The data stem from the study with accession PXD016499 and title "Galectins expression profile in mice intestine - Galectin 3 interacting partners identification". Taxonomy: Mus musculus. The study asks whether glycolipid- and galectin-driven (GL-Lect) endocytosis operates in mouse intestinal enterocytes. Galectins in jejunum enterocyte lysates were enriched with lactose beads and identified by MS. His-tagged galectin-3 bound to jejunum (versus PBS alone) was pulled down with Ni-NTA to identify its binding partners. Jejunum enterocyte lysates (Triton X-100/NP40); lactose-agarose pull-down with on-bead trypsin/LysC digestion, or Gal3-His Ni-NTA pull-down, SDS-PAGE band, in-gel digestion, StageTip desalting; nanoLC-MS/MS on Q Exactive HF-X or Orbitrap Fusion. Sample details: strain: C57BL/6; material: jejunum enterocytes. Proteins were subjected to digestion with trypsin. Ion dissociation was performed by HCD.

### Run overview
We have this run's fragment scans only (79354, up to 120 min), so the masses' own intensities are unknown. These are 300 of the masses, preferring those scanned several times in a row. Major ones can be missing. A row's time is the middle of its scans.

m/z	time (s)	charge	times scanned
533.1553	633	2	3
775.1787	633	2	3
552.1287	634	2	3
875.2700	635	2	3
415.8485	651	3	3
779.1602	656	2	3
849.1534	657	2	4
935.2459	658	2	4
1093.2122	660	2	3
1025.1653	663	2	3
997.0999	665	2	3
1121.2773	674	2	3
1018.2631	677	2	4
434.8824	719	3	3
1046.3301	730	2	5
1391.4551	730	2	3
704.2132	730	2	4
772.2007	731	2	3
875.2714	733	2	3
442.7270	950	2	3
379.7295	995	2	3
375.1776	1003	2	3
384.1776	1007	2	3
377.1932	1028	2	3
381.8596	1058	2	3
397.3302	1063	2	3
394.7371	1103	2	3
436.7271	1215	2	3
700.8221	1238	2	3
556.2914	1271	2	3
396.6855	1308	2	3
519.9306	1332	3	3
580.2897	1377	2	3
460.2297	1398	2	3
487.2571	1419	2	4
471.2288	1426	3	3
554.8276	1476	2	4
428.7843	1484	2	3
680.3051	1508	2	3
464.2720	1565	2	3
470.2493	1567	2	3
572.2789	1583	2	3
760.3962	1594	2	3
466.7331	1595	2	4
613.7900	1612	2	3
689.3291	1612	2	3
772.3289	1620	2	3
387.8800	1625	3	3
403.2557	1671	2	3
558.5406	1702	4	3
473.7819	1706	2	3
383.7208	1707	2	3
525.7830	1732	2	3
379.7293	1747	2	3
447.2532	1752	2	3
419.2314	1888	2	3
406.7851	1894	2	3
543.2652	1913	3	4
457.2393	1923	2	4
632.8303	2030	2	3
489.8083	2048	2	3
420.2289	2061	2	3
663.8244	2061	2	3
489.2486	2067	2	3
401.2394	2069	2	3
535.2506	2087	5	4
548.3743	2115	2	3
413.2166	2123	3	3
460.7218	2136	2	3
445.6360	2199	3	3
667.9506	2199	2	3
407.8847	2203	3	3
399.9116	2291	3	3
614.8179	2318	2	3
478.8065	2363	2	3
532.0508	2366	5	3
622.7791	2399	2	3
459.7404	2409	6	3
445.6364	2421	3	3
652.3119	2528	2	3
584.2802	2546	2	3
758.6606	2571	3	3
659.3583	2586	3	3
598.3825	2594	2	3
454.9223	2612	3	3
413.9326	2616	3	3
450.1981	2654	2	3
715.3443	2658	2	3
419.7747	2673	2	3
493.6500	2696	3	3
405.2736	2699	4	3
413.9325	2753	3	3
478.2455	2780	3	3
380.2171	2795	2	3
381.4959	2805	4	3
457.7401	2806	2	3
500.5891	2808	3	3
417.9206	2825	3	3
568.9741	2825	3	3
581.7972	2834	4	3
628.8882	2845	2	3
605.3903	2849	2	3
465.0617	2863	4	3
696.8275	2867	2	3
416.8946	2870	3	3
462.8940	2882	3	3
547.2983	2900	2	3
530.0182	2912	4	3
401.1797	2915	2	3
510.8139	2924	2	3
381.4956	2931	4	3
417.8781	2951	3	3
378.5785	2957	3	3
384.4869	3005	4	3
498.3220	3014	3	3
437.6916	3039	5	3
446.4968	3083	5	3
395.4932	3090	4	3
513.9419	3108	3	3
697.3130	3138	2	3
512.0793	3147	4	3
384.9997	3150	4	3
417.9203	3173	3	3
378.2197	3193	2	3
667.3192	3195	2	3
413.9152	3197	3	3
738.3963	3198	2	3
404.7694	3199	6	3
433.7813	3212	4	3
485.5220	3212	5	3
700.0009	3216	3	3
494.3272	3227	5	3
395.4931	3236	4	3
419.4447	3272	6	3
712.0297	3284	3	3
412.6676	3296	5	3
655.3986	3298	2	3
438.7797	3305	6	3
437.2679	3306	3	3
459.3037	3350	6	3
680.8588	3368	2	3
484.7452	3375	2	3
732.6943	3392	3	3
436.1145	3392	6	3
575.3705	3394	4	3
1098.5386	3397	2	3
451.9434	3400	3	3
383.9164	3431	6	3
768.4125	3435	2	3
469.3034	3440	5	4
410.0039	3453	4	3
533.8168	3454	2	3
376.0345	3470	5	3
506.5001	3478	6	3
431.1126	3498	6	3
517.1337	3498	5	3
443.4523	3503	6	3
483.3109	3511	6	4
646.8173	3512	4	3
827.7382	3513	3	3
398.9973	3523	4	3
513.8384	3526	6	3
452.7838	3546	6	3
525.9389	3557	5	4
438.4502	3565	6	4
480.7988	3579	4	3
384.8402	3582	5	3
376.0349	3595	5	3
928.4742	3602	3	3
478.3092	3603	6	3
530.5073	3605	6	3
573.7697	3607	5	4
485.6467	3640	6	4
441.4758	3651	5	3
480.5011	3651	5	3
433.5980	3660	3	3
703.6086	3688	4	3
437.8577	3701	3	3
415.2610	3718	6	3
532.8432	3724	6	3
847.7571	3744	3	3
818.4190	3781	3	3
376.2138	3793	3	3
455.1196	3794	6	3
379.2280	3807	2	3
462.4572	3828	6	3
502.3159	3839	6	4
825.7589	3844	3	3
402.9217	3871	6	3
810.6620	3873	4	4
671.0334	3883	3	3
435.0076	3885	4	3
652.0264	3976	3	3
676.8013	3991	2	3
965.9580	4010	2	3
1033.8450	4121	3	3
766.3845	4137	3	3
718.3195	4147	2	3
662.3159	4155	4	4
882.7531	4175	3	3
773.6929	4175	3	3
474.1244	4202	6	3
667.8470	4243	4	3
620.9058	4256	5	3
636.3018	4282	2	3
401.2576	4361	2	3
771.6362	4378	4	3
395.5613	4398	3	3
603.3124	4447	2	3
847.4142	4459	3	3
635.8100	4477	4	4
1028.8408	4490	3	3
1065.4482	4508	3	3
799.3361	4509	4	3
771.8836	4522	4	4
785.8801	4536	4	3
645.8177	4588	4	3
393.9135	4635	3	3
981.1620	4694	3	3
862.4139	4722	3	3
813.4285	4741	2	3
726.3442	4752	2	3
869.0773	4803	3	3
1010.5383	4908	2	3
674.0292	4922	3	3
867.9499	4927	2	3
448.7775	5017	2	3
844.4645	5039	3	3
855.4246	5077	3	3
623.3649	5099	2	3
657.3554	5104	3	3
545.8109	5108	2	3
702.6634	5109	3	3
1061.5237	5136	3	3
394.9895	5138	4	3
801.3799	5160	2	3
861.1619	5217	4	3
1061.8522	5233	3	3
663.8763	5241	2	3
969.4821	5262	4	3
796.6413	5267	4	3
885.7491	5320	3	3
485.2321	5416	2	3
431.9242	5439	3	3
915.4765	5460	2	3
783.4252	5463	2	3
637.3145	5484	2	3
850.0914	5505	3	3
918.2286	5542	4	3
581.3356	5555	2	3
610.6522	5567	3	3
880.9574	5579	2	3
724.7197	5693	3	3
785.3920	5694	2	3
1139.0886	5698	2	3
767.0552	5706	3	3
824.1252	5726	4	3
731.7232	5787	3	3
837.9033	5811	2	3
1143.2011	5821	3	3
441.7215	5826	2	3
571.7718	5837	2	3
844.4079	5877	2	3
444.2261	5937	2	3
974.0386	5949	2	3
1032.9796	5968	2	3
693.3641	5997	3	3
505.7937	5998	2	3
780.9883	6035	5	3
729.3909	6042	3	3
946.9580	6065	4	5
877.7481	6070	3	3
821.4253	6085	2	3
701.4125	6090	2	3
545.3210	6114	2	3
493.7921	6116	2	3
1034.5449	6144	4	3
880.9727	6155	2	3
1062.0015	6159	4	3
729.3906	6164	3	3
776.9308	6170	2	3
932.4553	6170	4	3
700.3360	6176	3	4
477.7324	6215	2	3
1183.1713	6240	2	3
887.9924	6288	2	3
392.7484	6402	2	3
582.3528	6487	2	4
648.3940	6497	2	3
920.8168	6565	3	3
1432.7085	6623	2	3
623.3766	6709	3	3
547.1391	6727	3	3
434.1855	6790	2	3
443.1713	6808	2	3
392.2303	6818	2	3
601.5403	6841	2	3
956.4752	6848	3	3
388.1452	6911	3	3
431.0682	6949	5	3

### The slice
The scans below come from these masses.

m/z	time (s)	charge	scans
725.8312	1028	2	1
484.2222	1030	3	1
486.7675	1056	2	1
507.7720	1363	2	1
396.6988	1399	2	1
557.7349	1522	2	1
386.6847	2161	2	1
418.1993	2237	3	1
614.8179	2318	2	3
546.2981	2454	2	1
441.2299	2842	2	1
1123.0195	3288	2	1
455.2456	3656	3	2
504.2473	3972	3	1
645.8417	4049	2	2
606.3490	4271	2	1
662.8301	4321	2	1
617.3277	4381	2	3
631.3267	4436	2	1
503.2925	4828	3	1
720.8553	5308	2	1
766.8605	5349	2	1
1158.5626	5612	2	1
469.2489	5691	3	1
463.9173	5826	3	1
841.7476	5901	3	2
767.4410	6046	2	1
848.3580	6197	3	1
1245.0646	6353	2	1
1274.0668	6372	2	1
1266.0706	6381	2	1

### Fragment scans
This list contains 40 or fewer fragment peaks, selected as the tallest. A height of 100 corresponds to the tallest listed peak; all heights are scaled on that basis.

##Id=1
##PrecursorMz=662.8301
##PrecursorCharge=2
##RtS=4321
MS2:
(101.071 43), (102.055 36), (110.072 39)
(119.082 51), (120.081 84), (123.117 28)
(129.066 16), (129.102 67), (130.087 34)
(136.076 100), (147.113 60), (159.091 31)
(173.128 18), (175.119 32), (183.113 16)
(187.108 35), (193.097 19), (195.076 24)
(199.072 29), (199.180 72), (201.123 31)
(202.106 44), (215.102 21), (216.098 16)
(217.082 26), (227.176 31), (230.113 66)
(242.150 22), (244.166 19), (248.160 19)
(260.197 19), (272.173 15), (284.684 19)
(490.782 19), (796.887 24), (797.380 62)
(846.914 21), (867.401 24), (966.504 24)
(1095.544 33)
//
Peak labels: y1+ +K = 147.113, y2+ +T = 248.160, y8+ = 966.504, y9+ +E = 1095.544, b2+ +TQ = 230.113, y1-H2O+ = 129.102, y1-NH3+ = 130.087, imm(Q) = 101.071, imm(E) = 102.055, imm(F) = 120.081, imm(W) = 159.091
Candidate sequences:
- TQESWNAFLTK, probability 90%

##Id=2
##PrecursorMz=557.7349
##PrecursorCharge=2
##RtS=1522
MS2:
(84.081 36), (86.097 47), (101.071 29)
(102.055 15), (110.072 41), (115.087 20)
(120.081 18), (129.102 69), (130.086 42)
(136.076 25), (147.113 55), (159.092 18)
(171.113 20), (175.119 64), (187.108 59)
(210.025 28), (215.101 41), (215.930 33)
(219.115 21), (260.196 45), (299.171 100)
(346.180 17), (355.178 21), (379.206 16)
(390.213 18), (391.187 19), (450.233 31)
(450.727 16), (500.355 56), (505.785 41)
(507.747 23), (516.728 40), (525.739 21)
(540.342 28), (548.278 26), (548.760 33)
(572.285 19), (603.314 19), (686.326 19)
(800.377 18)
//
Peak labels: y1+ +R = 175.119, y4+ +YFS = 572.285, y5++ +H = 355.178, a1+ = 102.055, precursor-CH4SO++ = 525.739, imm(H) = 110.072, imm(F) = 120.081, imm(Y) = 136.076
Candidate sequences:
- EM[Oxidation]EHYFSR, probability 90%

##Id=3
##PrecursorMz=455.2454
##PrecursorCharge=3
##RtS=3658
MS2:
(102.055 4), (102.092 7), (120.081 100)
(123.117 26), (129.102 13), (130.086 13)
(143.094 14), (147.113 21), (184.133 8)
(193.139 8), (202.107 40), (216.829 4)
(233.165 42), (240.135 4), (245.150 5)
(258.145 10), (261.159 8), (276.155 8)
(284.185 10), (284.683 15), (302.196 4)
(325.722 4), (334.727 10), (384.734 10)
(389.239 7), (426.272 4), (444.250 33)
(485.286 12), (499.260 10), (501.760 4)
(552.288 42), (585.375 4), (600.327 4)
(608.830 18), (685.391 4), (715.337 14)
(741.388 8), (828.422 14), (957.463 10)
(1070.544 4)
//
Peak labels: y1+ +K = 147.113, y2+ +E = 276.155, y3+ +I = 389.239, y7++ = 444.250, y8++ +D = 501.760, y9++ +T = 552.288, y10++ +L = 608.830, b2+ +FL = 261.159, y1-H2O+ = 129.102, y1-NH3+ = 130.086, y2-H2O+ = 258.145, a2+ = 233.165, int DLRN = 499.260, imm(E) = 102.055, imm(F) = 120.081
Candidate sequences:
- FLTDLRNDIEK, probability 99%

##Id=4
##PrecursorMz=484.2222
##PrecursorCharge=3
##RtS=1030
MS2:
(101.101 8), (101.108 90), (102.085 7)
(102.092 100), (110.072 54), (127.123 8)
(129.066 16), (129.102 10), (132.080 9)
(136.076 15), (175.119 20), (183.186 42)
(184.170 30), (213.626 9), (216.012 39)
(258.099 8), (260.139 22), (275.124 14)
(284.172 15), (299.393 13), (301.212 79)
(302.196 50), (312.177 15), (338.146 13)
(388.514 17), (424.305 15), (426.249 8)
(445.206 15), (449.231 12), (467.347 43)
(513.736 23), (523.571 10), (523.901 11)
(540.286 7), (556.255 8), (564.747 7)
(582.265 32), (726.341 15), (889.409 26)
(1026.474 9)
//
Peak labels: y1+ +R = 175.119, y2+ +H = 312.177, y3+ +H = 449.231, y5+ +NY = 726.341, y6+ +Y = 889.409, y6++ = 445.206, y7+ +H = 1026.474, y7++ = 513.736, y8++ +H = 582.265, y8+++ = 388.514, a2+ = 260.139, imm(H) = 110.072, imm(Y) = 136.076
Candidate sequences:
- TWHHYNYHHR, probability 99%

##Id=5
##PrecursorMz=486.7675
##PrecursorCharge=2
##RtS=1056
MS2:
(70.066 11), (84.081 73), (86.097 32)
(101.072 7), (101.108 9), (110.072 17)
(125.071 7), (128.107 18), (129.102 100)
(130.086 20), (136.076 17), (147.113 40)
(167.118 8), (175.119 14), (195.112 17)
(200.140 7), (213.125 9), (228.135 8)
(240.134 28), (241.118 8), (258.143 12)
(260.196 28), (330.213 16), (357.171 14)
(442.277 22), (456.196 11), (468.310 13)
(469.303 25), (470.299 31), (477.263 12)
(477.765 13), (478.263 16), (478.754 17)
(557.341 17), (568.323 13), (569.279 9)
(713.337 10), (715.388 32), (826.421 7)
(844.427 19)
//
Peak labels: y1+ +K = 147.113, y2+ +I = 260.196, y6+ = 568.323, y7+ +F = 715.388, y8+ +E = 844.427, b2+ +KE = 258.143, b7+ = 713.337, b7++ = 357.171, b8+ +I = 826.421, y1-H2O+ = 129.102, y1-NH3+ = 130.086, b2-H2O+ = 240.134, b2-NH3+ = 241.118, a1+ = 101.108, precursor-H2O++ = 477.765, imm(K-NH3) = 84.081, imm(L/I) = 86.097, imm(H) = 110.072
Candidate sequences:
- KEFGGGHIK, probability 99%

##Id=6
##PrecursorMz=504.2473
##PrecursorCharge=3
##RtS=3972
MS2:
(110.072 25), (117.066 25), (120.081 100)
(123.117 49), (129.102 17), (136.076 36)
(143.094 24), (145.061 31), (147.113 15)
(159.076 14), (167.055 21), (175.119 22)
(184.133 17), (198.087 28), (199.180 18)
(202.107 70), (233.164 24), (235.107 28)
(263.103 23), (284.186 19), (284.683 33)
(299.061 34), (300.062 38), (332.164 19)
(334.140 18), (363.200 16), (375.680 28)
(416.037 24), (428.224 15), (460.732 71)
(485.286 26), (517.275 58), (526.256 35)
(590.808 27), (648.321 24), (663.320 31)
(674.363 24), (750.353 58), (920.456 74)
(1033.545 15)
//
Peak labels: y1+ +R = 175.119, y3+ +TS = 363.200, y4+ +Y = 526.256, y5+ +H = 663.320, y5++ = 332.164, y6+ +S = 750.353, y6++ = 375.680, y8+ +GL = 920.456, y8++ = 460.732, y9+ +L = 1033.545, y9++ = 517.275, y10++ +F = 590.808, y11++ +D = 648.321, b2+ +GS = 145.061, b3-H2O+ = 198.087, a2+ = 117.066, int SA = 159.076, int DF-CO = 235.107, int DF = 263.103, int ADF = 334.140, imm(H) = 110.072, imm(F) = 120.081, imm(Y) = 136.076
Candidate sequences:
- GSADFLGLSHYTSR, probability 99%

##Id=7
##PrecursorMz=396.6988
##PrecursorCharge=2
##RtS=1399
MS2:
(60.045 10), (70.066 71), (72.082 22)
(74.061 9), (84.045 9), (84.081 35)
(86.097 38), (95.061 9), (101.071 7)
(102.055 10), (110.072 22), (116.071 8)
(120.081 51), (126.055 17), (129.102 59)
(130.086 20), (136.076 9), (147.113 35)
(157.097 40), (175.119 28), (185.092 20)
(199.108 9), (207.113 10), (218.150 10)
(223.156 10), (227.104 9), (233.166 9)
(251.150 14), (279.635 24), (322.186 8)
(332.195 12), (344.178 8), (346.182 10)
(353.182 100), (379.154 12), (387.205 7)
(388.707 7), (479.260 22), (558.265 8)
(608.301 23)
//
Peak labels: y1+ +K = 147.113, y2+ +A = 218.150, y3+ +N = 332.195, y4+ +F = 479.260, y5+ +E = 608.301, y6++ +P = 353.182, b2+ +SP = 185.092, y1-H2O+ = 129.102, y1-NH3+ = 130.086, y6-H2O++ = 344.178, a1+ = 60.045, a2+ = 157.097, int PE-CO = 199.108, int PE = 227.104, imm(P) = 70.066, imm(E-H2O) = 84.045, imm(K-NH3) = 84.081, imm(E) = 102.055, imm(F) = 120.081
Candidate sequences:
- SPEFNAK, probability 99%

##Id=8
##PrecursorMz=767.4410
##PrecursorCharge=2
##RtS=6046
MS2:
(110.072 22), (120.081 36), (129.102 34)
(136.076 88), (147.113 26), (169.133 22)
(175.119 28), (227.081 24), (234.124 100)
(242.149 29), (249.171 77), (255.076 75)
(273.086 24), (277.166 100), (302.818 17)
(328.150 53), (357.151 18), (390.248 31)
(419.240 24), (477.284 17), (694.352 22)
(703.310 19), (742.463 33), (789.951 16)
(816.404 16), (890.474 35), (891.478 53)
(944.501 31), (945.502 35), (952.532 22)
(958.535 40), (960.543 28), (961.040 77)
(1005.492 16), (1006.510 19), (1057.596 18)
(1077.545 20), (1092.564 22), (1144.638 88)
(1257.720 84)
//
Peak labels: y1+ +R = 175.119, y3+ +PF = 419.240, y6+ +PII = 742.463, y8+ +SE = 958.535, y9+ +V = 1057.596, y10+ +S = 1144.638, y11+ +I = 1257.720, b2+ +[Delta:H(2)C(2)]-IH = 277.166, b3+ +I = 390.248, b4+ +S = 477.284, a2+ = 249.171, imm(H) = 110.072, imm(F) = 120.081
Candidate sequences:
- [Delta:H(2)C(2)]-IHISVSEPIIPFR, probability 85%

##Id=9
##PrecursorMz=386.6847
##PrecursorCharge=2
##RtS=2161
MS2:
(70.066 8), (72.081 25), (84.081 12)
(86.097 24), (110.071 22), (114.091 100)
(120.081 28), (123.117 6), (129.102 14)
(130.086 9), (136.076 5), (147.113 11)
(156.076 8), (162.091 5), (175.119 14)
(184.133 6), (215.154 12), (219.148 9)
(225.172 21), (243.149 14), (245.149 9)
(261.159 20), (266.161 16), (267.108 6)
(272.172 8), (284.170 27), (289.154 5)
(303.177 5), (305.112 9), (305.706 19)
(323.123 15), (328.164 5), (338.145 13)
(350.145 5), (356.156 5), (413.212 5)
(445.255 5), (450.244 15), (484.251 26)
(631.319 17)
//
Peak labels: nothing assigned
Candidate sequences: unidentified

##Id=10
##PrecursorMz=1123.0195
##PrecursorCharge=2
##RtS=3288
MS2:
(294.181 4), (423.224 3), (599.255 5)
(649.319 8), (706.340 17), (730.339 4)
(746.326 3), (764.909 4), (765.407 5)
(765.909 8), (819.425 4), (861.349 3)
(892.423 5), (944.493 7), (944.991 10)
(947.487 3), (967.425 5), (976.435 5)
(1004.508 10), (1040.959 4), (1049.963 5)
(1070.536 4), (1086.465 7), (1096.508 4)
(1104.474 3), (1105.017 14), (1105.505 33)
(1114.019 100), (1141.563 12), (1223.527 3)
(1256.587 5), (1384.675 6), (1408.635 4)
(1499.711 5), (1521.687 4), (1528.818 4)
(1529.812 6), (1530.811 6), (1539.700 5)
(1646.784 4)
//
Peak labels: y2+ +FK = 294.181, y3+ +E = 423.224, y5+ +PE = 649.319, y6+ +G = 706.340, y7+ +L = 819.425, y9+ +GA = 947.487, y10+ +G = 1004.508, y11+ +H = 1141.563, y12+ +D = 1256.587, y13+ +K = 1384.675, y14+ +D = 1499.711, y15+ +F = 1646.784, y16++ +H = 892.423, b5+ = 599.255, b6+ +F = 746.326, b7+ +D = 861.349, b9+ +KD = 1104.474, b14+ = 1539.700, b18++ = 976.435, b19++ +F = 1049.963, b9-H2O+ = 1086.465, b10-H2O+ = 1223.527, b14-H2O+ = 1521.687, b18-H2O++ = 967.425, b19-H2O++ = 1040.959, precursor-H2O++ = 1114.019
Candidate sequences:
- [Acetyl]-ASFNHFDKDHGGALGPEEFK, probability 80%

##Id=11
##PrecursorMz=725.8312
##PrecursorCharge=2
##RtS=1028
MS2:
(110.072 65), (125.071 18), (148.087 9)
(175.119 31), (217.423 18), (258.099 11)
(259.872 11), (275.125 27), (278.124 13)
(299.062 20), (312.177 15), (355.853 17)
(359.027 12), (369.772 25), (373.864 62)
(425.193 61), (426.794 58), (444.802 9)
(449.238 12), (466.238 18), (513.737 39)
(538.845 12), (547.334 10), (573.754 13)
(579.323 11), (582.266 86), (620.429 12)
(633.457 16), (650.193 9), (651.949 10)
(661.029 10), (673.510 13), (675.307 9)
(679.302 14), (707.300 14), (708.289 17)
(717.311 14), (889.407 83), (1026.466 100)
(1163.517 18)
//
Same neutral mass as scan 4, at another charge and at about the same time. The peaks in common include scan 4's y1+, y2+, y3+, y6+, y7+, y7++ and y8++.
Peak labels: y1+ +R = 175.119, y2+ +H = 312.177, y3+ +H = 449.238, y6+ +YNY = 889.407, y7+ +H = 1026.466, y7++ = 513.737, y8+ +H = 1163.517, y8++ = 582.266, y9++ +W = 675.307, b3+ +TWH = 425.193, y8-NH3++ = 573.754, b5-H2O+ = 707.300, precursor-NH3++ = 717.311, int HH = 275.125, imm(H) = 110.072
Candidate sequences:
- TWHHYNYHHR, probability 99%

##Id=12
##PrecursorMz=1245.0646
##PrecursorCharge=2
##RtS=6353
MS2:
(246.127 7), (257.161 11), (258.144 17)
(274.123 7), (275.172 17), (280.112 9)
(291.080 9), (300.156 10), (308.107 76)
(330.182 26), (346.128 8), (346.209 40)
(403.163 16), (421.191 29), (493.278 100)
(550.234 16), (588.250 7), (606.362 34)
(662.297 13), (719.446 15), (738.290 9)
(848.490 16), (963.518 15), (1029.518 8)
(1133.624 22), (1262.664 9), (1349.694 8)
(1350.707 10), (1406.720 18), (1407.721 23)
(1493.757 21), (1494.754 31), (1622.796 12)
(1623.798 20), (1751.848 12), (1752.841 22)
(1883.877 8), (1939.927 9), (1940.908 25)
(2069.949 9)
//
Peak labels: y2+ +QK = 275.172, y3+ +A = 346.209, y4+ +F = 493.278, y5+ +I = 606.362, y6+ +L = 719.446, y7+ +E = 848.490, y8+ +D = 963.518, y10+ +GL = 1133.624, y11+ +E = 1262.664, y12+ +S = 1349.694, y13+ +G = 1406.720, y14+ +S = 1493.757, y15+ +E = 1622.796, y16+ +E = 1751.848, b2+ +FC[Carbamidomethyl] = 308.107, b3+ +L = 421.191, b4+ +E = 550.234, b6+ +GM = 738.290, y2-H2O+ = 257.161, y2-NH3+ = 258.144, a2+ = 280.112, int C[Carbamidomethyl]L-CO = 246.127, int C[Carbamidomethyl]L = 274.123, int LEG = 300.156, int EES = 346.128, int C[Carbamidomethyl]LE = 403.163, y12+ iso1 = 1350.707, y13+ iso1 = 1407.721, y14+ iso1 = 1494.754, y15+ iso1 = 1623.798, y16+ iso1 = 1752.841
Candidate sequences:
- FC[Carbamidomethyl]LEGMEESGSEGLDELIFAQK, probability 99%

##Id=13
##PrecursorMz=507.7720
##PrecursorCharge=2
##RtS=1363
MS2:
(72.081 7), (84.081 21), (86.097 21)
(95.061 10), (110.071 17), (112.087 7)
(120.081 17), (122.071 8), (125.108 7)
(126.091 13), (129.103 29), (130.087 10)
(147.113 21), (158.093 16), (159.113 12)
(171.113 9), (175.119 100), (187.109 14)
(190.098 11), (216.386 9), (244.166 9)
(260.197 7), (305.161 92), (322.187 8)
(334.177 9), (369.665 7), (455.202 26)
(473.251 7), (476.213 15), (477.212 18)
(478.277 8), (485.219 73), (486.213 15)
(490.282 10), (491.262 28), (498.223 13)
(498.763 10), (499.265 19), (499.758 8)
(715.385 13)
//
Against scan 5, this peptide measures about 42.01 Da heavier. The peaks in common include scan 5's y1+, y2+ and y7+.
Peak labels: y1+ +K = 147.113, y2+ +I = 260.197, y7+ = 715.385, b1+ +[Acetyl]-K = 171.113, y1-H2O+ = 129.103, y1-NH3+ = 130.087, b7-NH3++ = 369.665, precursor-H2O++ = 498.763, precursor-NH3++ = 499.265, imm(K-NH3) = 84.081, imm(L/I) = 86.097, imm(H) = 110.071, imm(F) = 120.081
Candidate sequences:
- [Acetyl]-KEFGGGHIK, probability 55%
- K[Acetyl]EFGGGHIK, probability 5%

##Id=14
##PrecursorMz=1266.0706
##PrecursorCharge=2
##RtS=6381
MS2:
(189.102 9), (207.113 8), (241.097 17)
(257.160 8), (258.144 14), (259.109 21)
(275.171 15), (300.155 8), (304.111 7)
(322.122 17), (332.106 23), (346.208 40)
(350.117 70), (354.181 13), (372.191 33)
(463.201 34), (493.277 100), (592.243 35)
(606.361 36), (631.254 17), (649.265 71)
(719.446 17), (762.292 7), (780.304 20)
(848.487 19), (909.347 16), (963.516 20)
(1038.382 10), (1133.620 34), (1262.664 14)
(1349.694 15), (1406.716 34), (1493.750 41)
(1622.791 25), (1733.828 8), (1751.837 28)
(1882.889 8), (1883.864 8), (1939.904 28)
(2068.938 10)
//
Compared with scan 12, this peptide measures about 42.01 Da heavier. Recurring here: scan 12's y8+, y10+, y11+, y12+, y13+, y14+, y15+ and y16+. Shifted by that mass: that scan's b2+ to 350.117, b3+ to 463.201, b4+ to 592.243, b6+ to 780.304.
Peak labels: y2+ +QK = 275.171, y3+ +A = 346.208, y4+ +F = 493.277, y5+ +I = 606.361, y6+ +L = 719.446, y7+ +E = 848.487, y8+ +D = 963.516, y10+ +GL = 1133.620, y11+ +E = 1262.664, y12+ +S = 1349.694, y13+ +G = 1406.716, y14+ +S = 1493.750, y15+ +E = 1622.791, y16+ +E = 1751.837, y17+ +M = 1882.889, y18+ +G = 1939.904, y19+ +E = 2068.938, b2+ +[Acetyl]-FC[Carbamidomethyl] = 350.117, b3+ +L = 463.201, b4+ +E = 592.243, b5+ +G = 649.265, b6+ +M = 780.304, b7+ +E = 909.347, b8+ +E = 1038.382, y2-H2O+ = 257.160, y2-NH3+ = 258.144, y16-H2O+ = 1733.828, b2-H2O+ = 332.106, b5-H2O+ = 631.254, b6-H2O+ = 762.292, a2+ = 322.122, int LEG = 300.155
Candidate sequences:
- [Acetyl]-FC[Carbamidomethyl]LEGMEESGSEGLDELIFAQK, probability 90%

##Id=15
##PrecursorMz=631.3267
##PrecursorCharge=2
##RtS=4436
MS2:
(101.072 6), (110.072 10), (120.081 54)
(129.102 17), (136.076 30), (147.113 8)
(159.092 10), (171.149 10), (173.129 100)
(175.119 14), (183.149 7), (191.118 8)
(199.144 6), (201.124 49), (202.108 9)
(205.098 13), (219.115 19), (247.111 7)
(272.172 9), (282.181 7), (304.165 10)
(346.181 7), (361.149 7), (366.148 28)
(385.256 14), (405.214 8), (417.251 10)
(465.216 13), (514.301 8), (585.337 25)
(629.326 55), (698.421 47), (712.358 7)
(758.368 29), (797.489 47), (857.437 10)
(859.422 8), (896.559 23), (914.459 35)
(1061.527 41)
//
Peak labels: y1+ +R = 175.119, y2+ +T[Formyl] = 304.165, y5+ +PDL = 629.326, y6+ +E = 758.368, y7+ +V = 857.437, y8+ +G = 914.459, y9+ +F = 1061.527, b2+ +TV = 201.124, b4+ +FG = 405.214, a2+ = 173.129, int FG = 205.098, imm(F) = 120.081
Candidate sequences:
- TVFGVEPDLT[Formyl]R, probability 90%

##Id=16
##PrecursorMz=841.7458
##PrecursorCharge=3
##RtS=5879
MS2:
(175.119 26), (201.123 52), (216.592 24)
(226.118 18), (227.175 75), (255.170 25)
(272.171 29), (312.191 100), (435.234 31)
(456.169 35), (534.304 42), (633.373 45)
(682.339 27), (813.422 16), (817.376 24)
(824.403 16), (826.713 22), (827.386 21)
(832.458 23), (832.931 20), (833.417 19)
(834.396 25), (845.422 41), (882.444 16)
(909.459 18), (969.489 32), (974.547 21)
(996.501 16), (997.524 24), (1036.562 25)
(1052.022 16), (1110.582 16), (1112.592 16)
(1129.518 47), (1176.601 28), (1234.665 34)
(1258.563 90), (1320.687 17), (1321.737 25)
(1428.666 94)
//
Peak labels: y1+ +R = 175.119, y2+ +P = 272.171, y3+ +Y = 435.234, y4+ +V = 534.304, y5+ +V = 633.373, y8+ +NNL = 974.547, y10+ +PY = 1234.665, y14++ = 845.422, b8+ = 834.396, b8-NH3+ = 817.376
Candidate sequences:
- GDLSFTNVPQDDPYNNLVVYPR, probability 90%

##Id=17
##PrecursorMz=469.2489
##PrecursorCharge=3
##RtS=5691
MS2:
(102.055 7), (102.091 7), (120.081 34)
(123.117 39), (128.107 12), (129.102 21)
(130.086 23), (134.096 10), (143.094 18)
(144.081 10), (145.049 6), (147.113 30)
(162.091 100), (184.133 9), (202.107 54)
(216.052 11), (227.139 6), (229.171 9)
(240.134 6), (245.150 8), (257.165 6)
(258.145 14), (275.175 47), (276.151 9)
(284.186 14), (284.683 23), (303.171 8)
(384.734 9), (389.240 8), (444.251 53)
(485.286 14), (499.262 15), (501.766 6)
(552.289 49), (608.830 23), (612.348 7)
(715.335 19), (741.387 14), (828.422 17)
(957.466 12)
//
Against scan 3, the neutral mass is about 42.01 Da heavier. The peaks in common include that scan's y1+, y3+, y7++, y8++, y9++ and y10++. Moved by the same mass: scan 3's b2+ to 303.171.
Peak labels: y1+ +K = 147.113, y3+ +IE = 389.240, y7++ = 444.251, y8++ +D = 501.766, y9++ +T = 552.289, y10++ +L = 608.830, b2+ +[Acetyl]-FL = 303.171, y1-H2O+ = 129.102, y1-NH3+ = 130.086, y2-H2O+ = 258.145, a1+ = 162.091, a2+ = 275.175, int DLRN = 499.262, imm(E) = 102.055, imm(F) = 120.081
Candidate sequences:
- [Acetyl]-FLTDLRNDIEK, probability 85%

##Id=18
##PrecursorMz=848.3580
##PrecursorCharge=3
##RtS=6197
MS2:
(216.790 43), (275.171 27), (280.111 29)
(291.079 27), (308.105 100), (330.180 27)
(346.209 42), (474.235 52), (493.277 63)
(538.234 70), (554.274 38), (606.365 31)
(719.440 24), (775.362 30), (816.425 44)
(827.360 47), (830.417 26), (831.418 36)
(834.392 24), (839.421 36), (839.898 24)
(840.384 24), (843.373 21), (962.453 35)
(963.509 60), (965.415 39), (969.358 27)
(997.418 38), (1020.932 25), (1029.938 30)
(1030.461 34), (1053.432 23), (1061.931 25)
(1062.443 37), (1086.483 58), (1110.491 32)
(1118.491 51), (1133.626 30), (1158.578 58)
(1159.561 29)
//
Peak labels: y2+ +QK = 275.171, y3+ +A = 346.209, y4+ +F = 493.277, y5+ +I = 606.365, y6+ +L = 719.440, y8+ +DE = 963.509, y10+ +GL = 1133.626, y18++ = 997.418, y19++ +E = 1061.931, y20++ +L = 1118.491, b2+ +FC[Carbamidomethyl] = 308.105, y18-CH4SO++ = 965.415, y19-CH4SO++ = 1029.938, y19-NH3++ = 1053.432, y20-CH4SO++ = 1086.483, a2+ = 280.111
Candidate sequences:
- FC[Carbamidomethyl]LEGM[Oxidation]EESGSEGLDELIFAQK with a calcium ion in place of two protons (+37.947 Da); the site is not settled, probability 40%

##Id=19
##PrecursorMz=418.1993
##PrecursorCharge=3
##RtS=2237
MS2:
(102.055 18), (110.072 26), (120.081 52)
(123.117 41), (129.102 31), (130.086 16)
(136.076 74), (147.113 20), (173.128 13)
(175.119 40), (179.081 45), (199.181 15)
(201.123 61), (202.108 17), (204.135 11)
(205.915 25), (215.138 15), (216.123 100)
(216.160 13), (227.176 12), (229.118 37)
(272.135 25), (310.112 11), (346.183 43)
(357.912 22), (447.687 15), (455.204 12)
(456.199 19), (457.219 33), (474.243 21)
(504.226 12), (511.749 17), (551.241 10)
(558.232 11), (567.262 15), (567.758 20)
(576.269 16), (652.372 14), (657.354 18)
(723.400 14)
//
Peak labels: y1+ +R = 175.119, y3+ +GN = 346.183, y4+ +Q = 474.243, y8++ = 456.199, b2+ +VE = 229.118, y2-NH3+ = 272.135, y4-NH3+ = 457.219, y8-NH3++ = 447.687, y9-NH3++ = 504.226, a2+ = 201.123, imm(E) = 102.055
Candidate sequences:
- VEIIANDQGNR + an aluminium ion in place of three protons (+23.958 Da) (site open), probability 90%

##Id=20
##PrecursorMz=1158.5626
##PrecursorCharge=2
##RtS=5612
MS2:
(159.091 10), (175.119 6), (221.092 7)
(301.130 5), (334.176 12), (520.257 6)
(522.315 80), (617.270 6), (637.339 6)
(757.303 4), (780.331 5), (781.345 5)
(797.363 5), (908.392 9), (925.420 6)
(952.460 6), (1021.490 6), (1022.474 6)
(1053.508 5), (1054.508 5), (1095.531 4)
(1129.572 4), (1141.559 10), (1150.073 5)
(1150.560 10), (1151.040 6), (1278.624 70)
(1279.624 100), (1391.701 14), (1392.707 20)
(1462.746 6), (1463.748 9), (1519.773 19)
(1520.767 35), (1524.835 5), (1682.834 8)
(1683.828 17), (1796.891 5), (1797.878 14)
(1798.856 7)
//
Peak labels: y1+ +R = 175.119, y4+ +PHL = 522.315, y5+ +D = 637.339, y7+ +WE = 952.460, y8+ +T = 1053.508, y10+ +PQ = 1278.624, y11+ +L = 1391.701, y12+ +A = 1462.746, y13+ +G = 1519.773, y14+ +Y = 1682.834, y15+ +N = 1796.891, b2+ +GY = 221.092, b3+ +I = 334.176, b4+ +W = 520.257, b6+ +NY = 797.363, b8+ +GA = 925.420, b5-NH3+ = 617.270, b6-NH3+ = 780.331, b8-NH3+ = 908.392, b9-NH3+ = 1021.490, int WN = 301.130, imm(W) = 159.091, y8+ iso1 = 1054.508, y10+ iso1 = 1279.624, y11+ iso1 = 1392.707, y12+ iso1 = 1463.748, y13+ iso1 = 1520.767
Candidate sequences:
- GYIWNYGALPQTWEDPHLR, probability 99%

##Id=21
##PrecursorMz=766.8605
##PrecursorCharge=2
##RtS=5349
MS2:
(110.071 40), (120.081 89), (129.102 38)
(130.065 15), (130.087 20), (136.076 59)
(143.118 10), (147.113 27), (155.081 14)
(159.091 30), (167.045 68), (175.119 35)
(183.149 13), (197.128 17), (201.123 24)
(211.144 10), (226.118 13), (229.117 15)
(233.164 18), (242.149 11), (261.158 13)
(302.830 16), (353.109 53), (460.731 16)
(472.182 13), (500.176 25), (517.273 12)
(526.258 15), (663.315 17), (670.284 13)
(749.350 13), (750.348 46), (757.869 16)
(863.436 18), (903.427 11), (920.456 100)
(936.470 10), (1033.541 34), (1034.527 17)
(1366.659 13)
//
Peak labels: nothing assigned
Candidate sequences: unassigned

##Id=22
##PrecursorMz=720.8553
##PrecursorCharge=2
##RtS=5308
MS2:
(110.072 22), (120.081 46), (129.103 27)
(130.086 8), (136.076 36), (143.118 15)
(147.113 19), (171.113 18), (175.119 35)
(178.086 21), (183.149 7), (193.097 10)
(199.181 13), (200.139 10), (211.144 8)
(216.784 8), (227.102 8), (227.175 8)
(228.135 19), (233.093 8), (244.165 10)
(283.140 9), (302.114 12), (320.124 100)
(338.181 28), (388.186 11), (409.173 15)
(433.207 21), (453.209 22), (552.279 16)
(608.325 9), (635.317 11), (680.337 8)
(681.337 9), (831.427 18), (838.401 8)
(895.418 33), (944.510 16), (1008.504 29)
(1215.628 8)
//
Peak labels: y1+ +K = 147.113, y3+ +M[Oxidation]D = 409.173, y7+ = 838.401, y8+ +G = 895.418, y9+ +L = 1008.504, b2+ +[Acetyl]-YN = 320.124, b3+ +I = 433.207, y1-H2O+ = 129.103, y1-NH3+ = 130.086, y9-CH4SO+ = 944.510, b2-H2O+ = 302.114, a1+ = 178.086, int LG-CO = 143.118, int LG = 171.113, int IL-CO = 199.181, int NI-CO = 200.139, int IL = 227.175, int NI = 228.135, imm(Y) = 136.076
Candidate sequences:
- [Acetyl]-YNILGTNTIM[Oxidation]DK, probability 85%

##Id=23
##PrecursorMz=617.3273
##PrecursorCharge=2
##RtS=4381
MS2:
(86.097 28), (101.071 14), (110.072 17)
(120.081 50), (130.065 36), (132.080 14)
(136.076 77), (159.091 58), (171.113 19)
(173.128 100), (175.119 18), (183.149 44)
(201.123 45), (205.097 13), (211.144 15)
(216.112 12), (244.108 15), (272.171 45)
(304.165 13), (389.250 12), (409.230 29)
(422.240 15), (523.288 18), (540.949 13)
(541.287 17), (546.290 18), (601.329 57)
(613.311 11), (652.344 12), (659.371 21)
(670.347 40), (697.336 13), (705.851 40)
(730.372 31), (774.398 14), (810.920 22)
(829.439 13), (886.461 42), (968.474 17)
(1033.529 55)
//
Relative to scan 15, this peptide measures about 28.00 Da lighter. Recurring here: scan 15's b2+ and y1+. Shifted by that mass: that scan's y5+ to 601.329, y7+ to 829.439, y8+ to 886.461, y9+ to 1033.529.
Peak labels: y1+ +R = 175.119, y3+ +LT = 389.250, y5+ +PD = 601.329, y7+ +VE = 829.439, y8+ +G = 886.461, y9+ +F = 1033.529, b2+ +TV = 201.123, b7+ = 730.372, a2+ = 173.128, int VFG = 304.165, imm(L/I) = 86.097, imm(F) = 120.081
Candidate sequences:
- TVFGVEPDLTR, probability 99%

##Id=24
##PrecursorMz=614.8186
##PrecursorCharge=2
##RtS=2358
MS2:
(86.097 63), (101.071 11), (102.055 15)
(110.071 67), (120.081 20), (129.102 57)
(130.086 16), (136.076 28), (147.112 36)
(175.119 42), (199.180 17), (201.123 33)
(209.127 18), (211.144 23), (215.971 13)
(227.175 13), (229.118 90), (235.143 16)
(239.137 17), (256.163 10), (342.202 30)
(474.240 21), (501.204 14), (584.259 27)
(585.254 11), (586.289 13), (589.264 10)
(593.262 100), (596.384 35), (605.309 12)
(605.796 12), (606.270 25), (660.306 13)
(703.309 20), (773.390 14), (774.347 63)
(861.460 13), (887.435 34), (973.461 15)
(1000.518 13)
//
Against scan 19, the neutral mass is about 23.95 Da lighter. The peaks in common include that scan's b2+, y1+ and y4+.
Peak labels: y1+ +R = 175.119, y4+ +QGN = 474.240, y5+ +D = 589.264, y6+ +N = 703.309, y7+ +A = 774.347, y8+ +I = 887.435, y9+ +I = 1000.518, b2+ +VE = 229.118, b3+ +I = 342.202, a2+ = 201.123, imm(L/I) = 86.097, imm(Q) = 101.071, imm(E) = 102.055
Candidate sequences:
- VEIIANDQGNR, probability 99%

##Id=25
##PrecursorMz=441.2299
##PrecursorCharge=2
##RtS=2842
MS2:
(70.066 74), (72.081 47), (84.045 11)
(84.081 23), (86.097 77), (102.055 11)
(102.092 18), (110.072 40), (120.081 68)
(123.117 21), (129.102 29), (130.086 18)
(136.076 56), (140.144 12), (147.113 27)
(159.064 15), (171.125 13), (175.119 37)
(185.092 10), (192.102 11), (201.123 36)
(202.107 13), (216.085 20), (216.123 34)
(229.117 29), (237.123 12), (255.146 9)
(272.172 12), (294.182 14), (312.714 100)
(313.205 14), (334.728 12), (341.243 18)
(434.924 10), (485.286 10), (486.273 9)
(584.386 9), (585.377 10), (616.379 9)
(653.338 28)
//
Peak labels: y1+ +R = 175.119, y2+ +P = 272.172, y5+ +AYF = 653.338, b2+ +VE = 229.117, y2-NH3+ = 255.146, a2+ = 201.123, imm(P) = 70.066, imm(V) = 72.081, imm(E-H2O) = 84.045, imm(E) = 102.055, imm(F) = 120.081, imm(Y) = 136.076
Candidate sequences:
- VEAYFPR, probability 90%

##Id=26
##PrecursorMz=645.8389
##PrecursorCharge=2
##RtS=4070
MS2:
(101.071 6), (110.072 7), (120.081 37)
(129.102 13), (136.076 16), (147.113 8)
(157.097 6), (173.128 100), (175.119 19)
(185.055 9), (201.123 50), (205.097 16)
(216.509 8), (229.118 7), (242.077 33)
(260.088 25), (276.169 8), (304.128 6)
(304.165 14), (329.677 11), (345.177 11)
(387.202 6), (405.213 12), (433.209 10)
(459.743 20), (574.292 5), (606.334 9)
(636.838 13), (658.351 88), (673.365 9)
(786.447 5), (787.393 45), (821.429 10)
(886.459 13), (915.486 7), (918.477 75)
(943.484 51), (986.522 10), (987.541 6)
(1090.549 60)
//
Compared with scan 23, this peptide measures about 57.02 Da heavier. Shared peaks include scan 23's b2+ and y1+. Moved by the same mass: scan 23's y5+ to 658.351, y7+ to 886.459, y8+ to 943.484, y9+ to 1090.549.
Peak labels: y1+ +R = 175.119, y2+ +T = 276.169, y5+ +PD[Carbamidomethyl]L = 658.351, y5++ = 329.677, y6+ +E = 787.393, y7+ +V = 886.459, y8+ +G = 943.484, y9+ +F = 1090.549, b2+ +TV = 201.123, b4+ +FG = 405.213, b4-H2O+ = 387.202, a2+ = 173.128, precursor-H2O++ = 636.838, int GV-CO = 129.102, int GV = 157.097, int FG = 205.097, int VE = 229.118, int VFG = 304.165, int FGVE = 433.209, imm(F) = 120.081
Candidate sequences:
- TVFGVEPD[Carbamidomethyl]LTR, probability 70%

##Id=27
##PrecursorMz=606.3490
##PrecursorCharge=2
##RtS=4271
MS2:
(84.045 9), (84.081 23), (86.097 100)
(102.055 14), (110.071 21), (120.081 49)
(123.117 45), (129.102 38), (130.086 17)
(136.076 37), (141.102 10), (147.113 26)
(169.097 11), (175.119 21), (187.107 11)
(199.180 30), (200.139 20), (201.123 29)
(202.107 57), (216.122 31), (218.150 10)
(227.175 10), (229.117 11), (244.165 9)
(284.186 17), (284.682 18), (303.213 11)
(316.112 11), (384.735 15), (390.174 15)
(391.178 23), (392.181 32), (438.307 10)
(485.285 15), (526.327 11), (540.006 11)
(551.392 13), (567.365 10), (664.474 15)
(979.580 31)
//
Peak labels: b4+ = 438.307, b5+ +I = 551.392, b6+ +I = 664.474, b9+ +AED = 979.580, imm(E-H2O) = 84.045, imm(K-NH3) = 84.081, imm(L/I) = 86.097, imm(E) = 102.055
Candidate sequences:
- KPLVIIAEDVD, probability 75%

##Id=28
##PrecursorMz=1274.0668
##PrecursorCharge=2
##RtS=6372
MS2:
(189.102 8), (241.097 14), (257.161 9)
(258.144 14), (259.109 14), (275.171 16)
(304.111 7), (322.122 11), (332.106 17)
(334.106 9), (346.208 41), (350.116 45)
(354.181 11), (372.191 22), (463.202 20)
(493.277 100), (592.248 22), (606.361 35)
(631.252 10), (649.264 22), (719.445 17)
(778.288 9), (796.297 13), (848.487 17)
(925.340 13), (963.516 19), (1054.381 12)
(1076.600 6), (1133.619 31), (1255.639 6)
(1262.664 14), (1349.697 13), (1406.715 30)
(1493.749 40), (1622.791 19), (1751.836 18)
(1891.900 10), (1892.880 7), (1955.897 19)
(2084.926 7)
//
Relative to scan 14, this peptide measures about 15.99 Da heavier. Shared peaks include that scan's y8+, y10+, y11+, y12+, y13+, y14+, y15+ and y16+. Shifted by that mass: that scan's b6+ to 796.297, b7+ to 925.340, b8+ to 1054.381, y18+ to 1955.897, y19+ to 2084.926.
Peak labels: y2+ +QK = 275.171, y3+ +A = 346.208, y4+ +F = 493.277, y5+ +I = 606.361, y6+ +L = 719.445, y7+ +E = 848.487, y8+ +D = 963.516, y9+ +L = 1076.600, y10+ +G = 1133.619, y11+ +E = 1262.664, y12+ +S = 1349.697, y13+ +G = 1406.715, y14+ +S = 1493.749, y15+ +E = 1622.791, y16+ +E = 1751.836, y18+ +GM[Oxidation] = 1955.897, y19+ +E = 2084.926, b2+ +[Acetyl]-FC[Carbamidomethyl] = 350.116, b3+ +L = 463.202, b4+ +E = 592.248, b5+ +G = 649.264, b6+ +M[Oxidation] = 796.297, b7+ +E = 925.340, b8+ +E = 1054.381, y2-H2O+ = 257.161, y2-NH3+ = 258.144, y18-CH4SO+ = 1891.900, b2-H2O+ = 332.106, b5-H2O+ = 631.252, b6-H2O+ = 778.288, a2+ = 322.122, int EGM[Oxidation] = 334.106
Candidate sequences:
- [Acetyl]-FC[Carbamidomethyl]LEGM[Oxidation]EESGSEGLDELIFAQK, probability 90%

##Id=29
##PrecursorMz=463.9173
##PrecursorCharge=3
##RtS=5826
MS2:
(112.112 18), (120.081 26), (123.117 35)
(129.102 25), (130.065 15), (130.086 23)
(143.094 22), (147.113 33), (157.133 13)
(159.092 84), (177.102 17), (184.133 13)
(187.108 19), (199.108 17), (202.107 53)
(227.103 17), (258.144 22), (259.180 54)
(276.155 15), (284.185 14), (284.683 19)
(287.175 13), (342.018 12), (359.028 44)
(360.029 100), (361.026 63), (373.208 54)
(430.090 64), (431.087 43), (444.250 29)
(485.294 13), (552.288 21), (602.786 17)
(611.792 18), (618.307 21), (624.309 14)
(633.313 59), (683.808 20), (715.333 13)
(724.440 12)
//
Compared with scan 3, this peptide measures about 26.02 Da heavier. The peaks in common include scan 3's y1+, y2+, y7++ and y9++. Moved by the same mass: that scan's b2+ to 287.175.
Peak labels: y1+ +K = 147.113, y2+ +E = 276.155, y5+ +NDI = 618.307, y7++ +LR = 444.250, y9++ +TD = 552.288, b2+ +[Delta:H(2)C(2)]-FL = 287.175, y1-H2O+ = 129.102, y1-NH3+ = 130.086, y2-H2O+ = 258.144, a2+ = 259.180, imm(F) = 120.081
Candidate sequences:
- [Delta:H(2)C(2)]-FLTDLRNDIEK, probability 80%

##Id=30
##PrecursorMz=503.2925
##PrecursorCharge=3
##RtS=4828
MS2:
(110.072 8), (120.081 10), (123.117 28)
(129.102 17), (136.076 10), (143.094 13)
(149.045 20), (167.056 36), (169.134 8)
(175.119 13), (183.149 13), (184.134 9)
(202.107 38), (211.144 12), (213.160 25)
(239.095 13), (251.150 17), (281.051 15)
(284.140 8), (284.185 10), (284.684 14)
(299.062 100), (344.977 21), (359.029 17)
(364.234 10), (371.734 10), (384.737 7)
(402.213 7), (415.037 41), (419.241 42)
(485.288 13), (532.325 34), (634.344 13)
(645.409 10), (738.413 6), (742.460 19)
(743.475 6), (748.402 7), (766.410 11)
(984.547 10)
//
Against scan 8, the neutral mass is about 26.01 Da lighter. Recurring here: scan 8's y1+, y3+ and y6+. Moved by the same mass: scan 8's b2+ to 251.150, b3+ to 364.234.
Peak labels: y1+ +R = 175.119, y3+ +PF = 419.241, y4+ +I = 532.325, y5+ +I = 645.409, y6+ +P = 742.460, y6++ = 371.734, b2+ +IH = 251.150, b3+ +I = 364.234, b7+ = 766.410, y3-NH3+ = 402.213, b7-H2O+ = 748.402, a7+ = 738.413, imm(H) = 110.072, imm(F) = 120.081
Candidate sequences:
- IHISVSEPIIPFR, probability 99%

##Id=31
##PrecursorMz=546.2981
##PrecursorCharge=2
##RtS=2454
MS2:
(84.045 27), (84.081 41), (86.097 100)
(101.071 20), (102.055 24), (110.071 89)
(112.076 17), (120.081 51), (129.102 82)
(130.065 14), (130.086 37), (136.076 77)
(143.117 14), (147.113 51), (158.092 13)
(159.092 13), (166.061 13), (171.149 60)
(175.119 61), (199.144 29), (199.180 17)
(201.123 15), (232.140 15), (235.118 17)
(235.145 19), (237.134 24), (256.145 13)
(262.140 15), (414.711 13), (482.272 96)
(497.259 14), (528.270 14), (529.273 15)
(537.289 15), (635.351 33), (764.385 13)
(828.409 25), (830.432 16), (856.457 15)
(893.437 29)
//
Peak labels: y1+ +R = 175.119, b6+ = 830.432, y1-NH3+ = 158.092, precursor-H2O++ = 537.289, imm(L/I) = 86.097, imm(F) = 120.081
Candidate sequences:
- C[Carbamidomethyl]PRRLFSR, probability 20%
- [Acetyl]-SRGQVLFDK, probability 10%

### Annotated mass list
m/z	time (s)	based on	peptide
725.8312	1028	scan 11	TWHHYNYHHR
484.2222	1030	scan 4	TWHHYNYHHR
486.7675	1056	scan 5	KEFGGGHIK
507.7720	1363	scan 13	[Acetyl]-KEFGGGHIK (uncertain)
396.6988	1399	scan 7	SPEFNAK
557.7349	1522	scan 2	EM[Oxidation]EHYFSR
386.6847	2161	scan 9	unlabelled
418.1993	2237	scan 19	VEIIANDQGNR + an aluminium ion in place of three protons (+23.958 Da) (site open)
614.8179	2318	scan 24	VEIIANDQGNR
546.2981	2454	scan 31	C[Carbamidomethyl]PRRLFSR (only a guess)
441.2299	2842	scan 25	VEAYFPR
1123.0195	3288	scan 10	[Acetyl]-ASFNHFDKDHGGALGPEEFK (uncertain)
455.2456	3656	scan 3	FLTDLRNDIEK
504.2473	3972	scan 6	GSADFLGLSHYTSR
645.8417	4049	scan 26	TVFGVEPD[Carbamidomethyl]LTR (uncertain)
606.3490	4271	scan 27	KPLVIIAEDVD (uncertain)
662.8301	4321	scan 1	TQESWNAFLTK
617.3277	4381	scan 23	TVFGVEPDLTR
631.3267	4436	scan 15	TVFGVEPDLT[Formyl]R
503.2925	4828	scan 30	IHISVSEPIIPFR
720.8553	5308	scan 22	[Acetyl]-YNILGTNTIM[Oxidation]DK
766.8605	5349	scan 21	unlabelled
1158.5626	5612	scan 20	GYIWNYGALPQTWEDPHLR
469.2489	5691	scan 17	[Acetyl]-FLTDLRNDIEK
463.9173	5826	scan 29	[Delta:H(2)C(2)]-FLTDLRNDIEK (uncertain)
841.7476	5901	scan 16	GDLSFTNVPQDDPYNNLVVYPR
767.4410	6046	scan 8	[Delta:H(2)C(2)]-IHISVSEPIIPFR
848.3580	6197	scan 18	FC[Carbamidomethyl]LEGM[Oxidation]EESGSEGLDELIFAQK plus a calcium ion in place of two protons (+37.947 Da), site not determined (only a guess)
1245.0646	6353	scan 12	FC[Carbamidomethyl]LEGMEESGSEGLDELIFAQK
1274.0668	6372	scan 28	[Acetyl]-FC[Carbamidomethyl]LEGM[Oxidation]EESGSEGLDELIFAQK
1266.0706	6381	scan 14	[Acetyl]-FC[Carbamidomethyl]LEGMEESGSEGLDELIFAQK